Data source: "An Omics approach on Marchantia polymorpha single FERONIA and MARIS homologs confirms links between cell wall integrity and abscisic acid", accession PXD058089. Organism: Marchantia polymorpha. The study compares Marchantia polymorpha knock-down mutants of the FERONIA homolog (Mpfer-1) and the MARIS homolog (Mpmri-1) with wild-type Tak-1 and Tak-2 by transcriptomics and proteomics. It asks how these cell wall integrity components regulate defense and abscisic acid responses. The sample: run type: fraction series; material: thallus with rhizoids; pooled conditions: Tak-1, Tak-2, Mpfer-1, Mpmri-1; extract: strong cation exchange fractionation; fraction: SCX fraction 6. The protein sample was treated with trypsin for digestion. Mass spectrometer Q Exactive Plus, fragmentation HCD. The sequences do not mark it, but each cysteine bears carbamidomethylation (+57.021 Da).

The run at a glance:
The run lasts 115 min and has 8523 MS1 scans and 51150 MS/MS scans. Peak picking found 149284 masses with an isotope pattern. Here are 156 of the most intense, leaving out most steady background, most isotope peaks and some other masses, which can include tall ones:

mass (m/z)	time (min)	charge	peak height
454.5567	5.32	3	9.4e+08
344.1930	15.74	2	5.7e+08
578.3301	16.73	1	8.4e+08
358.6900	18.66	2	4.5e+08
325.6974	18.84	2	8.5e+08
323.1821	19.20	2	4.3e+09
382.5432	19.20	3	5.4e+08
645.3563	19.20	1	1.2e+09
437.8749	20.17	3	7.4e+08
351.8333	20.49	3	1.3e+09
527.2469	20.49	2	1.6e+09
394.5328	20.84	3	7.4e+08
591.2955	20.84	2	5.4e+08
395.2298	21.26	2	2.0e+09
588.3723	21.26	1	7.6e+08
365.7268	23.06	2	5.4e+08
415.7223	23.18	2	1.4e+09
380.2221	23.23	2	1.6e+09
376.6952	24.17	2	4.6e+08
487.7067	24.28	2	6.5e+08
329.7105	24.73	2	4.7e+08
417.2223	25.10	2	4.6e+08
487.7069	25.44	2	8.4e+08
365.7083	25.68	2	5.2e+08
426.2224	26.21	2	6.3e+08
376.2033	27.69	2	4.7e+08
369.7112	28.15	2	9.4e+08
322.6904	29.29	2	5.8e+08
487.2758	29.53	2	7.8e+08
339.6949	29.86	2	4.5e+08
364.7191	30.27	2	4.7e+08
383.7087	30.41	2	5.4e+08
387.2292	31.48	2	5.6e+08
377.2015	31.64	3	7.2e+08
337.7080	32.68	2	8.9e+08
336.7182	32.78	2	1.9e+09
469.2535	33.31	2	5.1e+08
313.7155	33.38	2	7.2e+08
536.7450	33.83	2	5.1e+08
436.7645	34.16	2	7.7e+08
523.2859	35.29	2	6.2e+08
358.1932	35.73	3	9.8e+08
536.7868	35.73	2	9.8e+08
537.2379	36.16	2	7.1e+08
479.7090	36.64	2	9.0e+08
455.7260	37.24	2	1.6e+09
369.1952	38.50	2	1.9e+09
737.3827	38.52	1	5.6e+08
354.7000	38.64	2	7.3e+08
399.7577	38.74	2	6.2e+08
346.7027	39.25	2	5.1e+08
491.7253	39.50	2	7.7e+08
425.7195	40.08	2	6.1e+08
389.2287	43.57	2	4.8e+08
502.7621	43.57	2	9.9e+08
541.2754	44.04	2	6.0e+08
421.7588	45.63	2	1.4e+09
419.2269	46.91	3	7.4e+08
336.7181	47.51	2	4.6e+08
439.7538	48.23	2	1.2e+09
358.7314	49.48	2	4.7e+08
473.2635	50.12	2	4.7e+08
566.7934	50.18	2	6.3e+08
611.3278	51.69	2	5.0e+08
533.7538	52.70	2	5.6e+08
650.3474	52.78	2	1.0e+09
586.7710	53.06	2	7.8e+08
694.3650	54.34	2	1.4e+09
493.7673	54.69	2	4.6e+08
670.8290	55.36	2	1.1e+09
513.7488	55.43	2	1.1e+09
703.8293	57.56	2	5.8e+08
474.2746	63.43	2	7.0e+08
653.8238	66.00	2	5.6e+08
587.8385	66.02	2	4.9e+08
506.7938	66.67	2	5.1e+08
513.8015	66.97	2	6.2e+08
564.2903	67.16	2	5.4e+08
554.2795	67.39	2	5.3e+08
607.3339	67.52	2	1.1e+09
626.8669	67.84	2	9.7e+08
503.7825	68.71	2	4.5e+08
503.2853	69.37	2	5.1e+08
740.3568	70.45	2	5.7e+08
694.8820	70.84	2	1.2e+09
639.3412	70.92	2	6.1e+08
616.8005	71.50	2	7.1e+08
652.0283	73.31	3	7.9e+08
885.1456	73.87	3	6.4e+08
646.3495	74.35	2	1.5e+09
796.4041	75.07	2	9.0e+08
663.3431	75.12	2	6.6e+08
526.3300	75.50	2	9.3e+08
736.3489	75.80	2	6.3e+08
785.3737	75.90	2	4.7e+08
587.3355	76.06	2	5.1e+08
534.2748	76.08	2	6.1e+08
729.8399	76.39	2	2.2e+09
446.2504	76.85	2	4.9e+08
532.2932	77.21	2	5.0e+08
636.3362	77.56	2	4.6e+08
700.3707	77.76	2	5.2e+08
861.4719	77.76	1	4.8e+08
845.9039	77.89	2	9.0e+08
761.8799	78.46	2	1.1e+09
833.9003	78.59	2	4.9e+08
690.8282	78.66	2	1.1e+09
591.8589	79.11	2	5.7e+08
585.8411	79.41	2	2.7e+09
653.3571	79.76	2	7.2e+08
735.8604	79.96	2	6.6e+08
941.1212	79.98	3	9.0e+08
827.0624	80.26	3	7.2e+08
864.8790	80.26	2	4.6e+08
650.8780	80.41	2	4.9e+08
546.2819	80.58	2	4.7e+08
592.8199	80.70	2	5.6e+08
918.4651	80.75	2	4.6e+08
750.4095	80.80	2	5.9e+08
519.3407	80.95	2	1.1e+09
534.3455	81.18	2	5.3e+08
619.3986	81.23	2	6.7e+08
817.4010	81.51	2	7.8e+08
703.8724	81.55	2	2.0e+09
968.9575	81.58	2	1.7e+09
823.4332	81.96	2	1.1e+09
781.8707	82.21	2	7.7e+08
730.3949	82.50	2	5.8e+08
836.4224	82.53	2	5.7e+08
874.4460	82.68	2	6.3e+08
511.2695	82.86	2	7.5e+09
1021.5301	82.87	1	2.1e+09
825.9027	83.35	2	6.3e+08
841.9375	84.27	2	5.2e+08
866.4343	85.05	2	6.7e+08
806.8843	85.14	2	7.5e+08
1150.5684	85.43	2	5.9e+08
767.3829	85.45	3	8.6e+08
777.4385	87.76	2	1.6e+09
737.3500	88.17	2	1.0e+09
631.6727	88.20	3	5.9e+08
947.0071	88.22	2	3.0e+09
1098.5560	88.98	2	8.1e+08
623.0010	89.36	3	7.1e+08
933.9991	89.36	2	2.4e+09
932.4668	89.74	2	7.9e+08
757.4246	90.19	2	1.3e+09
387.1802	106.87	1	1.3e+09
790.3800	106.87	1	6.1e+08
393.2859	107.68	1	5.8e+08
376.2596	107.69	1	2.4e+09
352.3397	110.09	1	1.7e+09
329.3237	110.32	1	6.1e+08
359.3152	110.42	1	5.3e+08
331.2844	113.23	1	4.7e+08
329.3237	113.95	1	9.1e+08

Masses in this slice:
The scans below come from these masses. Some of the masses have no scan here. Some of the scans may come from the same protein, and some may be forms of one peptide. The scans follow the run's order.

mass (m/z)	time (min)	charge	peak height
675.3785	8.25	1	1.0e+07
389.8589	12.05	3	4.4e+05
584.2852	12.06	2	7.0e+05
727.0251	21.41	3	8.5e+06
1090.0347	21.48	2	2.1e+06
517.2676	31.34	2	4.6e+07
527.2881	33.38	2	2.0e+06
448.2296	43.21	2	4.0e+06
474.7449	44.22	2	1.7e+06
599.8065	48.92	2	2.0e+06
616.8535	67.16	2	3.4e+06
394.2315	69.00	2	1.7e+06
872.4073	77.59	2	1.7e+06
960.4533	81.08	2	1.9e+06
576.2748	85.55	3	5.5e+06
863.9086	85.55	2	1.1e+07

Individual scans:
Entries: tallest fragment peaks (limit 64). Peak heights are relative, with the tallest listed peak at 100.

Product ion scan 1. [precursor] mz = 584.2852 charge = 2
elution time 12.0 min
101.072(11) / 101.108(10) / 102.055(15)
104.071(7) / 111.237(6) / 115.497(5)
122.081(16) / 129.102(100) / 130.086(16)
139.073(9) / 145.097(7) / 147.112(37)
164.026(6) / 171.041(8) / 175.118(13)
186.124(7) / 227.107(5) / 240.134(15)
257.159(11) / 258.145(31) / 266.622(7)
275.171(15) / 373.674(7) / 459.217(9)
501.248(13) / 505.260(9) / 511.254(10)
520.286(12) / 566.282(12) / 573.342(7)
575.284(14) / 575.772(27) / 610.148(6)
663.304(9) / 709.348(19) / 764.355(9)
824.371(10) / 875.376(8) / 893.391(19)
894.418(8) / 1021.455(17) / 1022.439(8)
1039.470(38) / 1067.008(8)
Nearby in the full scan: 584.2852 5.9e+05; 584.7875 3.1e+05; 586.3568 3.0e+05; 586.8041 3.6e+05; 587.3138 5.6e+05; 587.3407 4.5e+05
Peak assignments: 147.112: y1, 275.171: y2, 505.260: y4, 709.348: y6, 824.371: y7, 1039.470: y10, 186.124: b2, 459.217: b5, 663.304: b7, 764.355: b8, 893.391: b9, 1021.455: b10, 129.102: y1-H2O, 130.086: y1-NH3, 257.159: y2-H2O, 258.145: y2-NH3, 1022.439: y10-NH3, 373.674: b8-H2O++, 875.376: b9-H2O, 101.108: a1, 575.284: parent-H2O++, 575.772: parent-NH3++, 101.072: imm Q, 102.055: imm E
Potential peptides: {"KGSADGFTEQK": "high"}
Protein: Vesicle tethering protein Uso1/P115-like head domain-containing protein (AXG93_4123s1160, A0A176WL33)

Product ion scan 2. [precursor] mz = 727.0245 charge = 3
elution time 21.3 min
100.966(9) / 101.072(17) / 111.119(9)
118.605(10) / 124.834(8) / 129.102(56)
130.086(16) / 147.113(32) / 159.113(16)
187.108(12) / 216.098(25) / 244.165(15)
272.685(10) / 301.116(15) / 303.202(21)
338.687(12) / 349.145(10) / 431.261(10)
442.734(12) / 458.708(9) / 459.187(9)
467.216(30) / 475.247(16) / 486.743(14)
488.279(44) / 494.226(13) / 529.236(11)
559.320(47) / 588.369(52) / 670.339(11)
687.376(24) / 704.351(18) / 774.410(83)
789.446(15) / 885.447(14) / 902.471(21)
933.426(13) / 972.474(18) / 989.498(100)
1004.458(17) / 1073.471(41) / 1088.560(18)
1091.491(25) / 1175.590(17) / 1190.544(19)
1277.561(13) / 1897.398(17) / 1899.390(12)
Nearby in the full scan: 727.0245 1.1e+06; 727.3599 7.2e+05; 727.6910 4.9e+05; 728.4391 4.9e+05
Peak assignments: 147.113: y1, 303.202: y3, 431.261: y4, 488.279: y5, 559.320: y6, 687.376: y7, 774.410: y8, 902.471: y9, 989.498: y10, 1088.560: y11, 1175.590: y12, 475.247: b5, 704.351: b7, 933.426: b9, 467.216: b9++, 1004.458: b10, 1091.491: b11, 1190.544: b12, 129.102: y1-H2O, 130.086: y1-NH3, 670.339: y7-NH3, 885.447: y9-NH3, 442.734: y9-H2O++, 972.474: y10-NH3, 486.743: y10-NH3++, 458.708: b9-NH3++, 494.226: b10-NH3++, 1073.471: b11-H2O, 159.113: int. SV-CO, 187.108: int. SV, 216.098: int. SQ, 301.116: int. NDA, 101.072: imm Q
Potential peptides: {"KSSTATQNDASVSQSQAGQGVK": "high"}
Protein: ornithine carbamoyltransferase (AXG93_2852s1150, A0A176WMB9)

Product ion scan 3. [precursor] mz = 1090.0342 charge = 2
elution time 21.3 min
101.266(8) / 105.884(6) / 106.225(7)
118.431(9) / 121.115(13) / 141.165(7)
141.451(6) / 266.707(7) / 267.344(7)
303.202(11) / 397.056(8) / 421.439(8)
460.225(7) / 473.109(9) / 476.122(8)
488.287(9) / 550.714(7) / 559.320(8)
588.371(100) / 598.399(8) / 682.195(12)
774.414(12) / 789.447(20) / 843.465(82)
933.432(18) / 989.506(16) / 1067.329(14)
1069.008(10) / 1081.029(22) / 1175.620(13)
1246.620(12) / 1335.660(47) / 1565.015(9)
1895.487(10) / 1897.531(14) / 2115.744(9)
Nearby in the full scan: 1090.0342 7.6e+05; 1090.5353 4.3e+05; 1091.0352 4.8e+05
The same neutral mass as scan 2, in a different charge state and at about the same time. Recurring here: that scan's b9, y3, y5, y6, y8 and y10.
Peak assignments: 303.202: y3, 488.287: y5, 559.320: y6, 774.414: y8, 989.506: y10, 1175.620: y12, 1246.620: y13, 933.432: b9, 1081.029: parent-H2O++
Potential peptides: {"KSSTATQNDASVSQSQAGQGVK": "fairly high"}
Protein: ornithine carbamoyltransferase (AXG93_2852s1150, A0A176WMB9)

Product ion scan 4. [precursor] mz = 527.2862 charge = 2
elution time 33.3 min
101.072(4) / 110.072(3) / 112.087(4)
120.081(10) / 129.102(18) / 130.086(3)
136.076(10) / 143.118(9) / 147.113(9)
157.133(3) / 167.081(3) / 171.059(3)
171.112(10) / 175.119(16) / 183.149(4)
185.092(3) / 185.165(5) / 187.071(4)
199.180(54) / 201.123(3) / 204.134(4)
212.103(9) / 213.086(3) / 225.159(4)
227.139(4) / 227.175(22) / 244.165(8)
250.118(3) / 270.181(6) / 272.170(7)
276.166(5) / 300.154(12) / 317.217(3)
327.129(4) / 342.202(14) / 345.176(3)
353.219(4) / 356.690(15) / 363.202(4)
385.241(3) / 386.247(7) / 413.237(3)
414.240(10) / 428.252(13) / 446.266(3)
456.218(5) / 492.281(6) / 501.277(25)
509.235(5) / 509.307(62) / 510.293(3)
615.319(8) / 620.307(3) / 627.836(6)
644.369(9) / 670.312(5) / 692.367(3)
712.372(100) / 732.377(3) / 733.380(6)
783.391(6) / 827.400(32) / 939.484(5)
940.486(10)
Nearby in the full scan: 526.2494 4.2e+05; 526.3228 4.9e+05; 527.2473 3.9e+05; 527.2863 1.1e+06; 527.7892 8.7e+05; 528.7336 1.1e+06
Peak assignments: 175.119: y1, 276.166: y2, 501.277: y4, 615.319: y5, 712.372: y6, 356.690: y6++, 827.400: y7, 940.486: y8, 227.175: b2, 342.202: b3, 199.180: a2, 185.092: int. DP-CO, 212.103: int. PN, 213.086: int. DP, 327.129: int. DPN, 101.072: imm Q, 112.087: imm R-NH3
Potential peptides: {"ILDPNPQTR": "high"}
Protein: non-specific serine/threonine protein kinase (AXG93_267s1010, A0A176VKX4)

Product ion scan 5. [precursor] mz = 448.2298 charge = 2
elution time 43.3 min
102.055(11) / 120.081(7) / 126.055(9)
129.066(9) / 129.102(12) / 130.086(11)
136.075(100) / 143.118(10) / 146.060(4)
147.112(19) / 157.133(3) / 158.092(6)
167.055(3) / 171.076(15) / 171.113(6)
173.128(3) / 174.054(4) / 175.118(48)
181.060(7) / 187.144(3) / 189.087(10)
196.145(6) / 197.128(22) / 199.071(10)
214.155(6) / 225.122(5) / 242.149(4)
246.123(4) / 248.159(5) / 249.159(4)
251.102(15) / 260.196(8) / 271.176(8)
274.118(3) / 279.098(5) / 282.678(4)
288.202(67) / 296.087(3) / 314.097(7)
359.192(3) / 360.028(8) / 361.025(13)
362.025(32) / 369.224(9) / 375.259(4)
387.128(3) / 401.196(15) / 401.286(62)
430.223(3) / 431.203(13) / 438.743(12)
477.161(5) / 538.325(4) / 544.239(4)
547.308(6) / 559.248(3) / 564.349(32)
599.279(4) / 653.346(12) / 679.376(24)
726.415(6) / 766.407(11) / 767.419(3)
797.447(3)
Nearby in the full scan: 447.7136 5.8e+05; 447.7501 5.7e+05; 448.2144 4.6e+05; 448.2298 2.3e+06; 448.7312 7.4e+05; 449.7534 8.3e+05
Peak assignments: 175.118: y1, 288.202: y2, 401.286: y3, 564.349: y4, 282.678: y4++, 679.376: y5, 766.407: y6, 158.092: y1-NH3, 271.176: y2-NH3, 199.071: b2-H2O, 314.097: b3-H2O, 477.161: b4-H2O, 102.055: a1, 189.087: a2, 251.102: int. DY-CO, 279.098: int. DY, 136.075: imm Y
Potential peptides: {"ESDYILR": "high"}
Protein: Vesicle tethering protein Uso1/P115-like head domain-containing protein (AXG93_4123s1160, A0A176WL33)

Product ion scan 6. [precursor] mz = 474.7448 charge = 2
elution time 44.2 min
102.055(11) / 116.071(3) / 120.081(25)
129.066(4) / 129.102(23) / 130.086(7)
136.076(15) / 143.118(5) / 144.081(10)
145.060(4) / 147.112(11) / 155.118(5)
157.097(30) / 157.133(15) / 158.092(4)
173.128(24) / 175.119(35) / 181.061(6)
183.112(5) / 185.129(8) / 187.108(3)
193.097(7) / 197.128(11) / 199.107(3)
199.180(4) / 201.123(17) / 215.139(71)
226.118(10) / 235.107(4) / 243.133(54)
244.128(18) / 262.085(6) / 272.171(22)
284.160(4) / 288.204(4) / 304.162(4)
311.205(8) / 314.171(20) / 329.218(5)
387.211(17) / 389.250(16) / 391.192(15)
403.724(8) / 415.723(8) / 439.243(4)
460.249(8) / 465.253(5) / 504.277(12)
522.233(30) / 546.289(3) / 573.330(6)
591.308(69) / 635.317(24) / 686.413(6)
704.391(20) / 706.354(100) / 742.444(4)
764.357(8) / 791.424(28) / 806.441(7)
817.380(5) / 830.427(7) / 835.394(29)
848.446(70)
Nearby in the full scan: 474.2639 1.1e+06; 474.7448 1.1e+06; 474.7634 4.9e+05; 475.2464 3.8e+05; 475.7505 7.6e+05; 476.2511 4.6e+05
Peak assignments: 175.119: y1, 304.162: y2, 391.192: y3, 522.233: y4, 635.317: y5, 706.354: y6, 835.394: y7, 243.133: b2, 314.171: b3, 158.092: y1-NH3, 817.380: y7-H2O, 215.139: a2, 102.055: imm E
Potential peptides: {"LEALMSER": "high"}
Protein: Vesicle tethering protein Uso1/P115-like head domain-containing protein (AXG93_4123s1160, A0A176WL33)

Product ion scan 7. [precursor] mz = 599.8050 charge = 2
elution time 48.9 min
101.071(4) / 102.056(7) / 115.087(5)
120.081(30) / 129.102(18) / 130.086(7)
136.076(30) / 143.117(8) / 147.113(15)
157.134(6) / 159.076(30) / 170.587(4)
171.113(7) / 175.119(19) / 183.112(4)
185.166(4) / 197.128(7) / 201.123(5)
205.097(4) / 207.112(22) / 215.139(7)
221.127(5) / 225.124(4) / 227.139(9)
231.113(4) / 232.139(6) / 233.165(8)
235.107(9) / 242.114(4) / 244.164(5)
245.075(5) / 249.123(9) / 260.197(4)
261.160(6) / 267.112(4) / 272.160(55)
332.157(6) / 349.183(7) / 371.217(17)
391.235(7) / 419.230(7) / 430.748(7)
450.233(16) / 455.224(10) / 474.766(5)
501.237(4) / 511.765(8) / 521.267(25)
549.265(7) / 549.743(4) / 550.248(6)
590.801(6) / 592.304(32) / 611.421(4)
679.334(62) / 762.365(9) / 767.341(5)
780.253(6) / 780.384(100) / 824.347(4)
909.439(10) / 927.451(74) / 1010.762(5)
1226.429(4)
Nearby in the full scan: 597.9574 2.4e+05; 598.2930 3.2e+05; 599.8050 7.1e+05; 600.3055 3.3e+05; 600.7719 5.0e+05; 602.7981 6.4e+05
Peak assignments: 175.119: y1, 349.183: y3, 450.233: y4, 521.267: y5, 592.304: y6, 679.334: y7, 780.384: y8, 927.451: y9, 159.076: b2, 272.160: b3, 419.230: b4, 332.157: y3-NH3, 909.439: y9-H2O, 455.224: y9-H2O++, 511.765: y10-H2O++, 244.164: a3, 391.235: a4, 590.801: parent-H2O++, 143.117: int. GL-CO, 171.113: int. GL, 221.127: int. FT-CO, 231.113: int. FT-H2O, 233.165: int. LF-CO, 249.123: int. FT, 261.160: int. LF, 120.081: imm F
Potential peptides: {"TGLFTSAATSSR": "high"}
Protein: Vesicle tethering protein Uso1/P115-like head domain-containing protein (AXG93_4123s1160, A0A176WL33)

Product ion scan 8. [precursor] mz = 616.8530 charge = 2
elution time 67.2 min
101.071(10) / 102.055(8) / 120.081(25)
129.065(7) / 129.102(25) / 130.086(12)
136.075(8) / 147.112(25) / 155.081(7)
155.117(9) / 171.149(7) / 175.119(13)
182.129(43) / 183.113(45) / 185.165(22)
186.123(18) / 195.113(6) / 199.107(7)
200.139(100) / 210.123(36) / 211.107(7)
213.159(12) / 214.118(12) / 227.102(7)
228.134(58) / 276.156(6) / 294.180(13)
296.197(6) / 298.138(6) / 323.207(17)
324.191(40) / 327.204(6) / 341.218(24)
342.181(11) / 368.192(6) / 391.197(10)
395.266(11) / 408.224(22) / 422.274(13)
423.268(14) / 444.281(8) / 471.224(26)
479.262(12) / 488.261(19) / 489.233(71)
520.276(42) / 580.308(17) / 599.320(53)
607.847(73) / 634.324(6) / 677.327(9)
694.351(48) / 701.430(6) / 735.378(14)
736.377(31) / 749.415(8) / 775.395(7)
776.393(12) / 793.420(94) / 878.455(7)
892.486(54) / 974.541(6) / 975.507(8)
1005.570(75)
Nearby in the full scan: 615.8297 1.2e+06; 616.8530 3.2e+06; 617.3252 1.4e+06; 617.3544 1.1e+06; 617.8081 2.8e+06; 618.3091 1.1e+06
Peak assignments: 147.112: y1, 294.180: y2, 408.224: y3, 479.262: y4, 580.308: y5, 694.351: y6, 793.420: y7, 892.486: y8, 1005.570: y9, 228.134: b2, 341.218: b3, 129.102: y1-H2O, 130.086: y1-NH3, 391.197: y3-NH3, 677.327: y6-NH3, 776.393: y7-NH3, 210.123: b2-H2O, 211.107: b2-NH3, 323.207: b3-H2O, 324.191: b3-NH3, 422.274: b4-H2O, 101.071: a1, 200.139: a2, 607.847: parent-H2O++, 185.165: int. VL-CO, 186.123: int. VN-CO, 213.159: int. VL, 214.118: int. VN, 120.081: imm F
Potential peptides: {"QVLVVNTANFK": "high"}
Protein: Uncharacterized protein (Mp_3g24290, A0AAF6B4A2)

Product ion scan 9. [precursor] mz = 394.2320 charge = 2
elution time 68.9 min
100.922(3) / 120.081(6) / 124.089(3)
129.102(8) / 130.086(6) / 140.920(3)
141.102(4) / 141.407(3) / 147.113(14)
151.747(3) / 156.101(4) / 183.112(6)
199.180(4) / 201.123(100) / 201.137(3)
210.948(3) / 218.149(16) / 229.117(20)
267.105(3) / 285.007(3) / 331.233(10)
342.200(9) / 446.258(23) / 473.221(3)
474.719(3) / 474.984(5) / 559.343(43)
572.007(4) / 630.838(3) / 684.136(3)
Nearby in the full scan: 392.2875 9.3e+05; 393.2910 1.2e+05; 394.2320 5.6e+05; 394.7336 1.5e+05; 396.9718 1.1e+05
Peak assignments: 147.113: y1, 218.149: y2, 331.233: y3, 446.258: y4, 559.343: y5, 229.117: b2, 342.200: b3, 129.102: y1-H2O, 130.086: y1-NH3, 201.123: a2
Potential peptides: {"DLIDLAK": "fairly high"}
Protein: ornithine carbamoyltransferase (AXG93_2852s1150, A0A176WMB9)

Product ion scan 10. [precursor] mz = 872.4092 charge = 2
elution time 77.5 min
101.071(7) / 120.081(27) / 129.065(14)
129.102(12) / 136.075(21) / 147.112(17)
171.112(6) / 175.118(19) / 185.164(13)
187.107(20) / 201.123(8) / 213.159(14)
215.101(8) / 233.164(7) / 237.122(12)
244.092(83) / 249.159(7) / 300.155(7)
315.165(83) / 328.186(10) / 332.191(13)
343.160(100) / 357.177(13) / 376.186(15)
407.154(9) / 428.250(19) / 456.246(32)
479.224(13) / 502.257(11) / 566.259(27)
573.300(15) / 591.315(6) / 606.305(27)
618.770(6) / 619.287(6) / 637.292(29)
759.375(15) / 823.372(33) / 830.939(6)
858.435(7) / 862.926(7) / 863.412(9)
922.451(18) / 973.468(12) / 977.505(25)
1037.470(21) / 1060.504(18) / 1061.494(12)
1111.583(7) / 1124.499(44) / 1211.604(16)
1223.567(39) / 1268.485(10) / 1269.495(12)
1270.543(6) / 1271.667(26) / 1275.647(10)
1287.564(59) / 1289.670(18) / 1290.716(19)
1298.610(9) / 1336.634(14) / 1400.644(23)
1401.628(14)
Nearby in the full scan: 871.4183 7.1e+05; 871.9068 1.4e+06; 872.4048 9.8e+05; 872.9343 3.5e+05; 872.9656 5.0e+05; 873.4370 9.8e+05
Peak assignments: 147.112: y1, 332.191: y3, 479.224: y4, 566.259: y5, 637.292: y6, 823.372: y7, 922.451: y8, 1037.470: y9, 1124.499: y10, 1287.564: y11, 1400.644: y12, 129.065: b2, 244.092: b3, 343.160: b4, 456.246: b5, 129.102: y1-H2O, 315.165: y3-NH3, 502.257: y5-CH4SO, 573.300: y6-CH4SO, 619.287: y6-H2O, 759.375: y7-CH4SO, 973.468: y9-CH4SO, 1060.504: y10-CH4SO, 1223.567: y11-CH4SO, 1270.543: y11-NH3, 101.071: a2, 428.250: a5, 185.164: int. VI-CO, 187.107: int. DV-CO, 213.159: int. VI, 215.101: int. DV, 328.186: int. DVI, 136.075: imm Y
Potential peptides: {"GADVIYSDVWASM[Oxidation]GQK via the M+1 peak": "high"}
Protein: ornithine carbamoyltransferase (AXG93_2852s1150, A0A176WMB9)

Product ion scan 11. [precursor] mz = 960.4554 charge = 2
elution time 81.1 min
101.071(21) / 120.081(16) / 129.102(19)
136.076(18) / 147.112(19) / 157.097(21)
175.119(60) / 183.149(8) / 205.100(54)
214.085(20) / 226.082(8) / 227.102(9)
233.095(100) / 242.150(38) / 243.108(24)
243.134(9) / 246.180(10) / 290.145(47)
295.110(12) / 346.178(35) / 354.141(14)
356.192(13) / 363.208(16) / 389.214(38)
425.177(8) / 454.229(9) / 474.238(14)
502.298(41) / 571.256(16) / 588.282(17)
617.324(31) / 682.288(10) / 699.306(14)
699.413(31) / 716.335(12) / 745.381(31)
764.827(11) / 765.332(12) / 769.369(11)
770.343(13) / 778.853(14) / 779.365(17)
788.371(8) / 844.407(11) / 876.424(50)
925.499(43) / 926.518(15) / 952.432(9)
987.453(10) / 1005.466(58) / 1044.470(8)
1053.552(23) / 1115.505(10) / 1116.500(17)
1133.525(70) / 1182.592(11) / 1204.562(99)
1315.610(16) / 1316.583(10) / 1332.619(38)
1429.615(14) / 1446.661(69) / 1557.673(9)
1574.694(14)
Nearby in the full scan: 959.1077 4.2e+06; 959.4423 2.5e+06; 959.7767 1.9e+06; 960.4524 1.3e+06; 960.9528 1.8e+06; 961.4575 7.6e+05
Peak assignments: 175.119: y1, 290.145: y2, 389.214: y3, 502.298: y4, 617.324: y5, 745.381: y6, 876.424: y7, 1005.466: y8, 1133.525: y9, 1204.562: y10, 1332.619: y11, 1446.661: y12, 844.407: y14++, 233.095: b2, 346.178: b3, 474.238: b4, 588.282: b5, 716.335: b6, 1044.470: b9, 987.453: y8-H2O, 1115.505: y9-H2O, 1116.500: y9-NH3, 778.853: y13-H2O++, 571.256: b5-NH3, 699.306: b6-NH3, 769.369: b7-H2O, 770.343: b7-NH3, 205.100: a2, 242.150: int. LQ, 243.108: int. QN, 356.192: int. LQN, 101.071: imm Q
Potential peptides: {"TMLQNQAQEMQDLVDR": "high"}
Protein: Vesicle tethering protein Uso1/P115-like head domain-containing protein (AXG93_4123s1160, A0A176WL33)

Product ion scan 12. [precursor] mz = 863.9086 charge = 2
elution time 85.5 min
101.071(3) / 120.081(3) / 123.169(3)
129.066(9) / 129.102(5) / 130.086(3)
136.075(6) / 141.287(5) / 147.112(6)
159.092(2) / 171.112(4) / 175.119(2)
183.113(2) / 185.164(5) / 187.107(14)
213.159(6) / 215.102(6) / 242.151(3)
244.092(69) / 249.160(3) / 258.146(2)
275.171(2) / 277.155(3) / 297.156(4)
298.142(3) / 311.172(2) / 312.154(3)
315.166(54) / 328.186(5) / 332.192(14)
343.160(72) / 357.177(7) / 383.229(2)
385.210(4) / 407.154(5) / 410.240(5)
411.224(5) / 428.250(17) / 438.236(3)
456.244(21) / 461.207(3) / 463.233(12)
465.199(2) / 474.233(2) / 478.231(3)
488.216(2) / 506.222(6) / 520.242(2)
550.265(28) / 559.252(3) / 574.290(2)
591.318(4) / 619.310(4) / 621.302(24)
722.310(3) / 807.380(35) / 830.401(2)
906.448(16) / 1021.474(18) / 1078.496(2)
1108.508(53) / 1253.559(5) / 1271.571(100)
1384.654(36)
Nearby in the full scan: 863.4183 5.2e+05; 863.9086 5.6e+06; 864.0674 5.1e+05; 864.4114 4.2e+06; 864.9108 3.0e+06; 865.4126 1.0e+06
Peak assignments: 147.112: y1, 275.171: y2, 332.192: y3, 463.233: y4, 550.265: y5, 621.302: y6, 807.380: y7, 906.448: y8, 1021.474: y9, 1108.508: y10, 1271.571: y11, 1384.654: y12, 129.066: b2, 244.092: b3, 343.160: b4, 456.244: b5, 619.310: b6, 129.102: y1-H2O, 130.086: y1-NH3, 258.146: y2-NH3, 315.166: y3-NH3, 1253.559: y11-H2O, 438.236: b5-H2O, 101.071: a2, 428.250: a5, 185.164: int. VI-CO, 187.107: int. DV-CO, 213.159: int. VI, 215.102: int. DV, 249.160: int. IY-CO, 277.155: int. IY, 328.186: int. DVI, 465.199: int. YSDV, 488.216: int. SDVW, 136.075: imm Y, 159.092: imm W
Potential peptides: {"GADVIYSDVWASMGQK": "high"}
Protein: ornithine carbamoyltransferase (AXG93_2852s1150, A0A176WMB9)

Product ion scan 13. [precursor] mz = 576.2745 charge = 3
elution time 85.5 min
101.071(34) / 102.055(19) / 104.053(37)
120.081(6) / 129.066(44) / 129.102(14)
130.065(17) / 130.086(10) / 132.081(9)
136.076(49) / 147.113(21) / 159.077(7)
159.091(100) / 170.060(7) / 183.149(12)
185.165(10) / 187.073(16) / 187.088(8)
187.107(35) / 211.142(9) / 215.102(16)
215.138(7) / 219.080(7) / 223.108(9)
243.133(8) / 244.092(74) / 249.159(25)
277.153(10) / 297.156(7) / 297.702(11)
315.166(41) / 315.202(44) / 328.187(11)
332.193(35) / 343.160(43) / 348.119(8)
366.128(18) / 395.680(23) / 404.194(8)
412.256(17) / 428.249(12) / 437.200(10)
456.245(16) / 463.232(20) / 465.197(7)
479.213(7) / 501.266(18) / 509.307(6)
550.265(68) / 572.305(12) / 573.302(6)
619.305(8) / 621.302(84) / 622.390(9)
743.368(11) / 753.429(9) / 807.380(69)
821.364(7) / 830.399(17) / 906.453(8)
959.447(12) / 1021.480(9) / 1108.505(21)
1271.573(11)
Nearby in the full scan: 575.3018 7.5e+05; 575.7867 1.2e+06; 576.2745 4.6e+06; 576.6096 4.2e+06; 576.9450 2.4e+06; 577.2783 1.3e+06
The same neutral mass as scan 12, in a different charge state and at about the same time. Shared peaks include scan 12's y4, y5, y6, y7, y8, y9, y10 and y11.
Peak assignments: 147.113: y1, 332.193: y3, 463.232: y4, 550.265: y5, 621.302: y6, 807.380: y7, 404.194: y7++, 906.453: y8, 1021.480: y9, 1108.505: y10, 1271.573: y11, 129.066: b2, 244.092: b3, 343.160: b4, 456.245: b5, 619.305: b6, 821.364: b8, 129.102: y1-H2O, 130.086: y1-NH3, 315.166: y3-NH3, 395.680: y7-NH3++, 101.071: a2, 428.249: a5, 159.077: int. AS, 187.073: int. AD, 187.107: int. DV-CO, 215.102: int. DV, 219.080: int. SM, 249.159: int. IY-CO, 277.153: int. IY, 328.187: int. DVI, 348.119: int. YSD-H2O, 366.128: int. YSD, 465.197: int. YSDV, 479.213: int. IYSD, 104.053: imm M, 136.076: imm Y, 159.091: imm W
Potential peptides: {"GADVIYSDVWASMGQK": "high"}
Protein: ornithine carbamoyltransferase (AXG93_2852s1150, A0A176WMB9)
Likely also present: LGIQPIMMSAGELESGNAGEPAK/4 at m/z 575.79, with 315.202: y3, 412.256: b4, 501.266: y5, 509.307: b5, 572.305: y6, 622.390: b6, 743.368: y8, 753.429: b7, 830.399: y9, 959.447: y10

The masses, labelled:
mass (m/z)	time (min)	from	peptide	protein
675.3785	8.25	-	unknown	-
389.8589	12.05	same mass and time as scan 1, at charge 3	KGSADGFTEQK	Vesicle tethering protein Uso1/P115-like head domain-containing protein (A0A176WL33)
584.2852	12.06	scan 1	KGSADGFTEQK	Vesicle tethering protein Uso1/P115-like head domain-containing protein (A0A176WL33)
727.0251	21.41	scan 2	KSSTATQNDASVSQSQAGQGVK	ornithine carbamoyltransferase (A0A176WMB9)
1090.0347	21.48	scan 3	KSSTATQNDASVSQSQAGQGVK	ornithine carbamoyltransferase (A0A176WMB9)
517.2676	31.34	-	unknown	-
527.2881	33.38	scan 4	ILDPNPQTR	non-specific serine/threonine protein kinase (A0A176VKX4)
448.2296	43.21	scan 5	ESDYILR	Vesicle tethering protein Uso1/P115-like head domain-containing protein (A0A176WL33)
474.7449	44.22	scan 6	LEALMSER	Vesicle tethering protein Uso1/P115-like head domain-containing protein (A0A176WL33)
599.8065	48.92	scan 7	TGLFTSAATSSR	Vesicle tethering protein Uso1/P115-like head domain-containing protein (A0A176WL33)
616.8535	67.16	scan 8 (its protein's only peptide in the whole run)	QVLVVNTANFK	Uncharacterized protein (A0AAF6B4A2) (rests on one peptide)
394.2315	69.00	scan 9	DLIDLAK	ornithine carbamoyltransferase (A0A176WMB9)
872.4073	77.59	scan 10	GADVIYSDVWASM[Oxidation]GQK via the M+1 peak	ornithine carbamoyltransferase (A0A176WMB9)
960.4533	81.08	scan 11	TMLQNQAQEMQDLVDR	Vesicle tethering protein Uso1/P115-like head domain-containing protein (A0A176WL33)
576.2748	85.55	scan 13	GADVIYSDVWASMGQK	ornithine carbamoyltransferase (A0A176WMB9)
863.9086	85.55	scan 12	GADVIYSDVWASMGQK	ornithine carbamoyltransferase (A0A176WMB9)

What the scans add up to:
- Scans 1, 5, 6, 7 and 11: 5 peptides of Vesicle tethering protein Uso1/P115-like head domain-containing protein (AXG93_4123s1160, A0A176WL33). These scans cover residues 312-322, 680-691, 784-790, 793-808 and 858-865 of its 993 residues.
- Scans 2, 3, 9, 10, 12 and 13: 3 peptides of ornithine carbamoyltransferase (AXG93_2852s1150, A0A176WMB9). These scans cover residues 70-91, 198-204 and 303-318 of its 392 residues.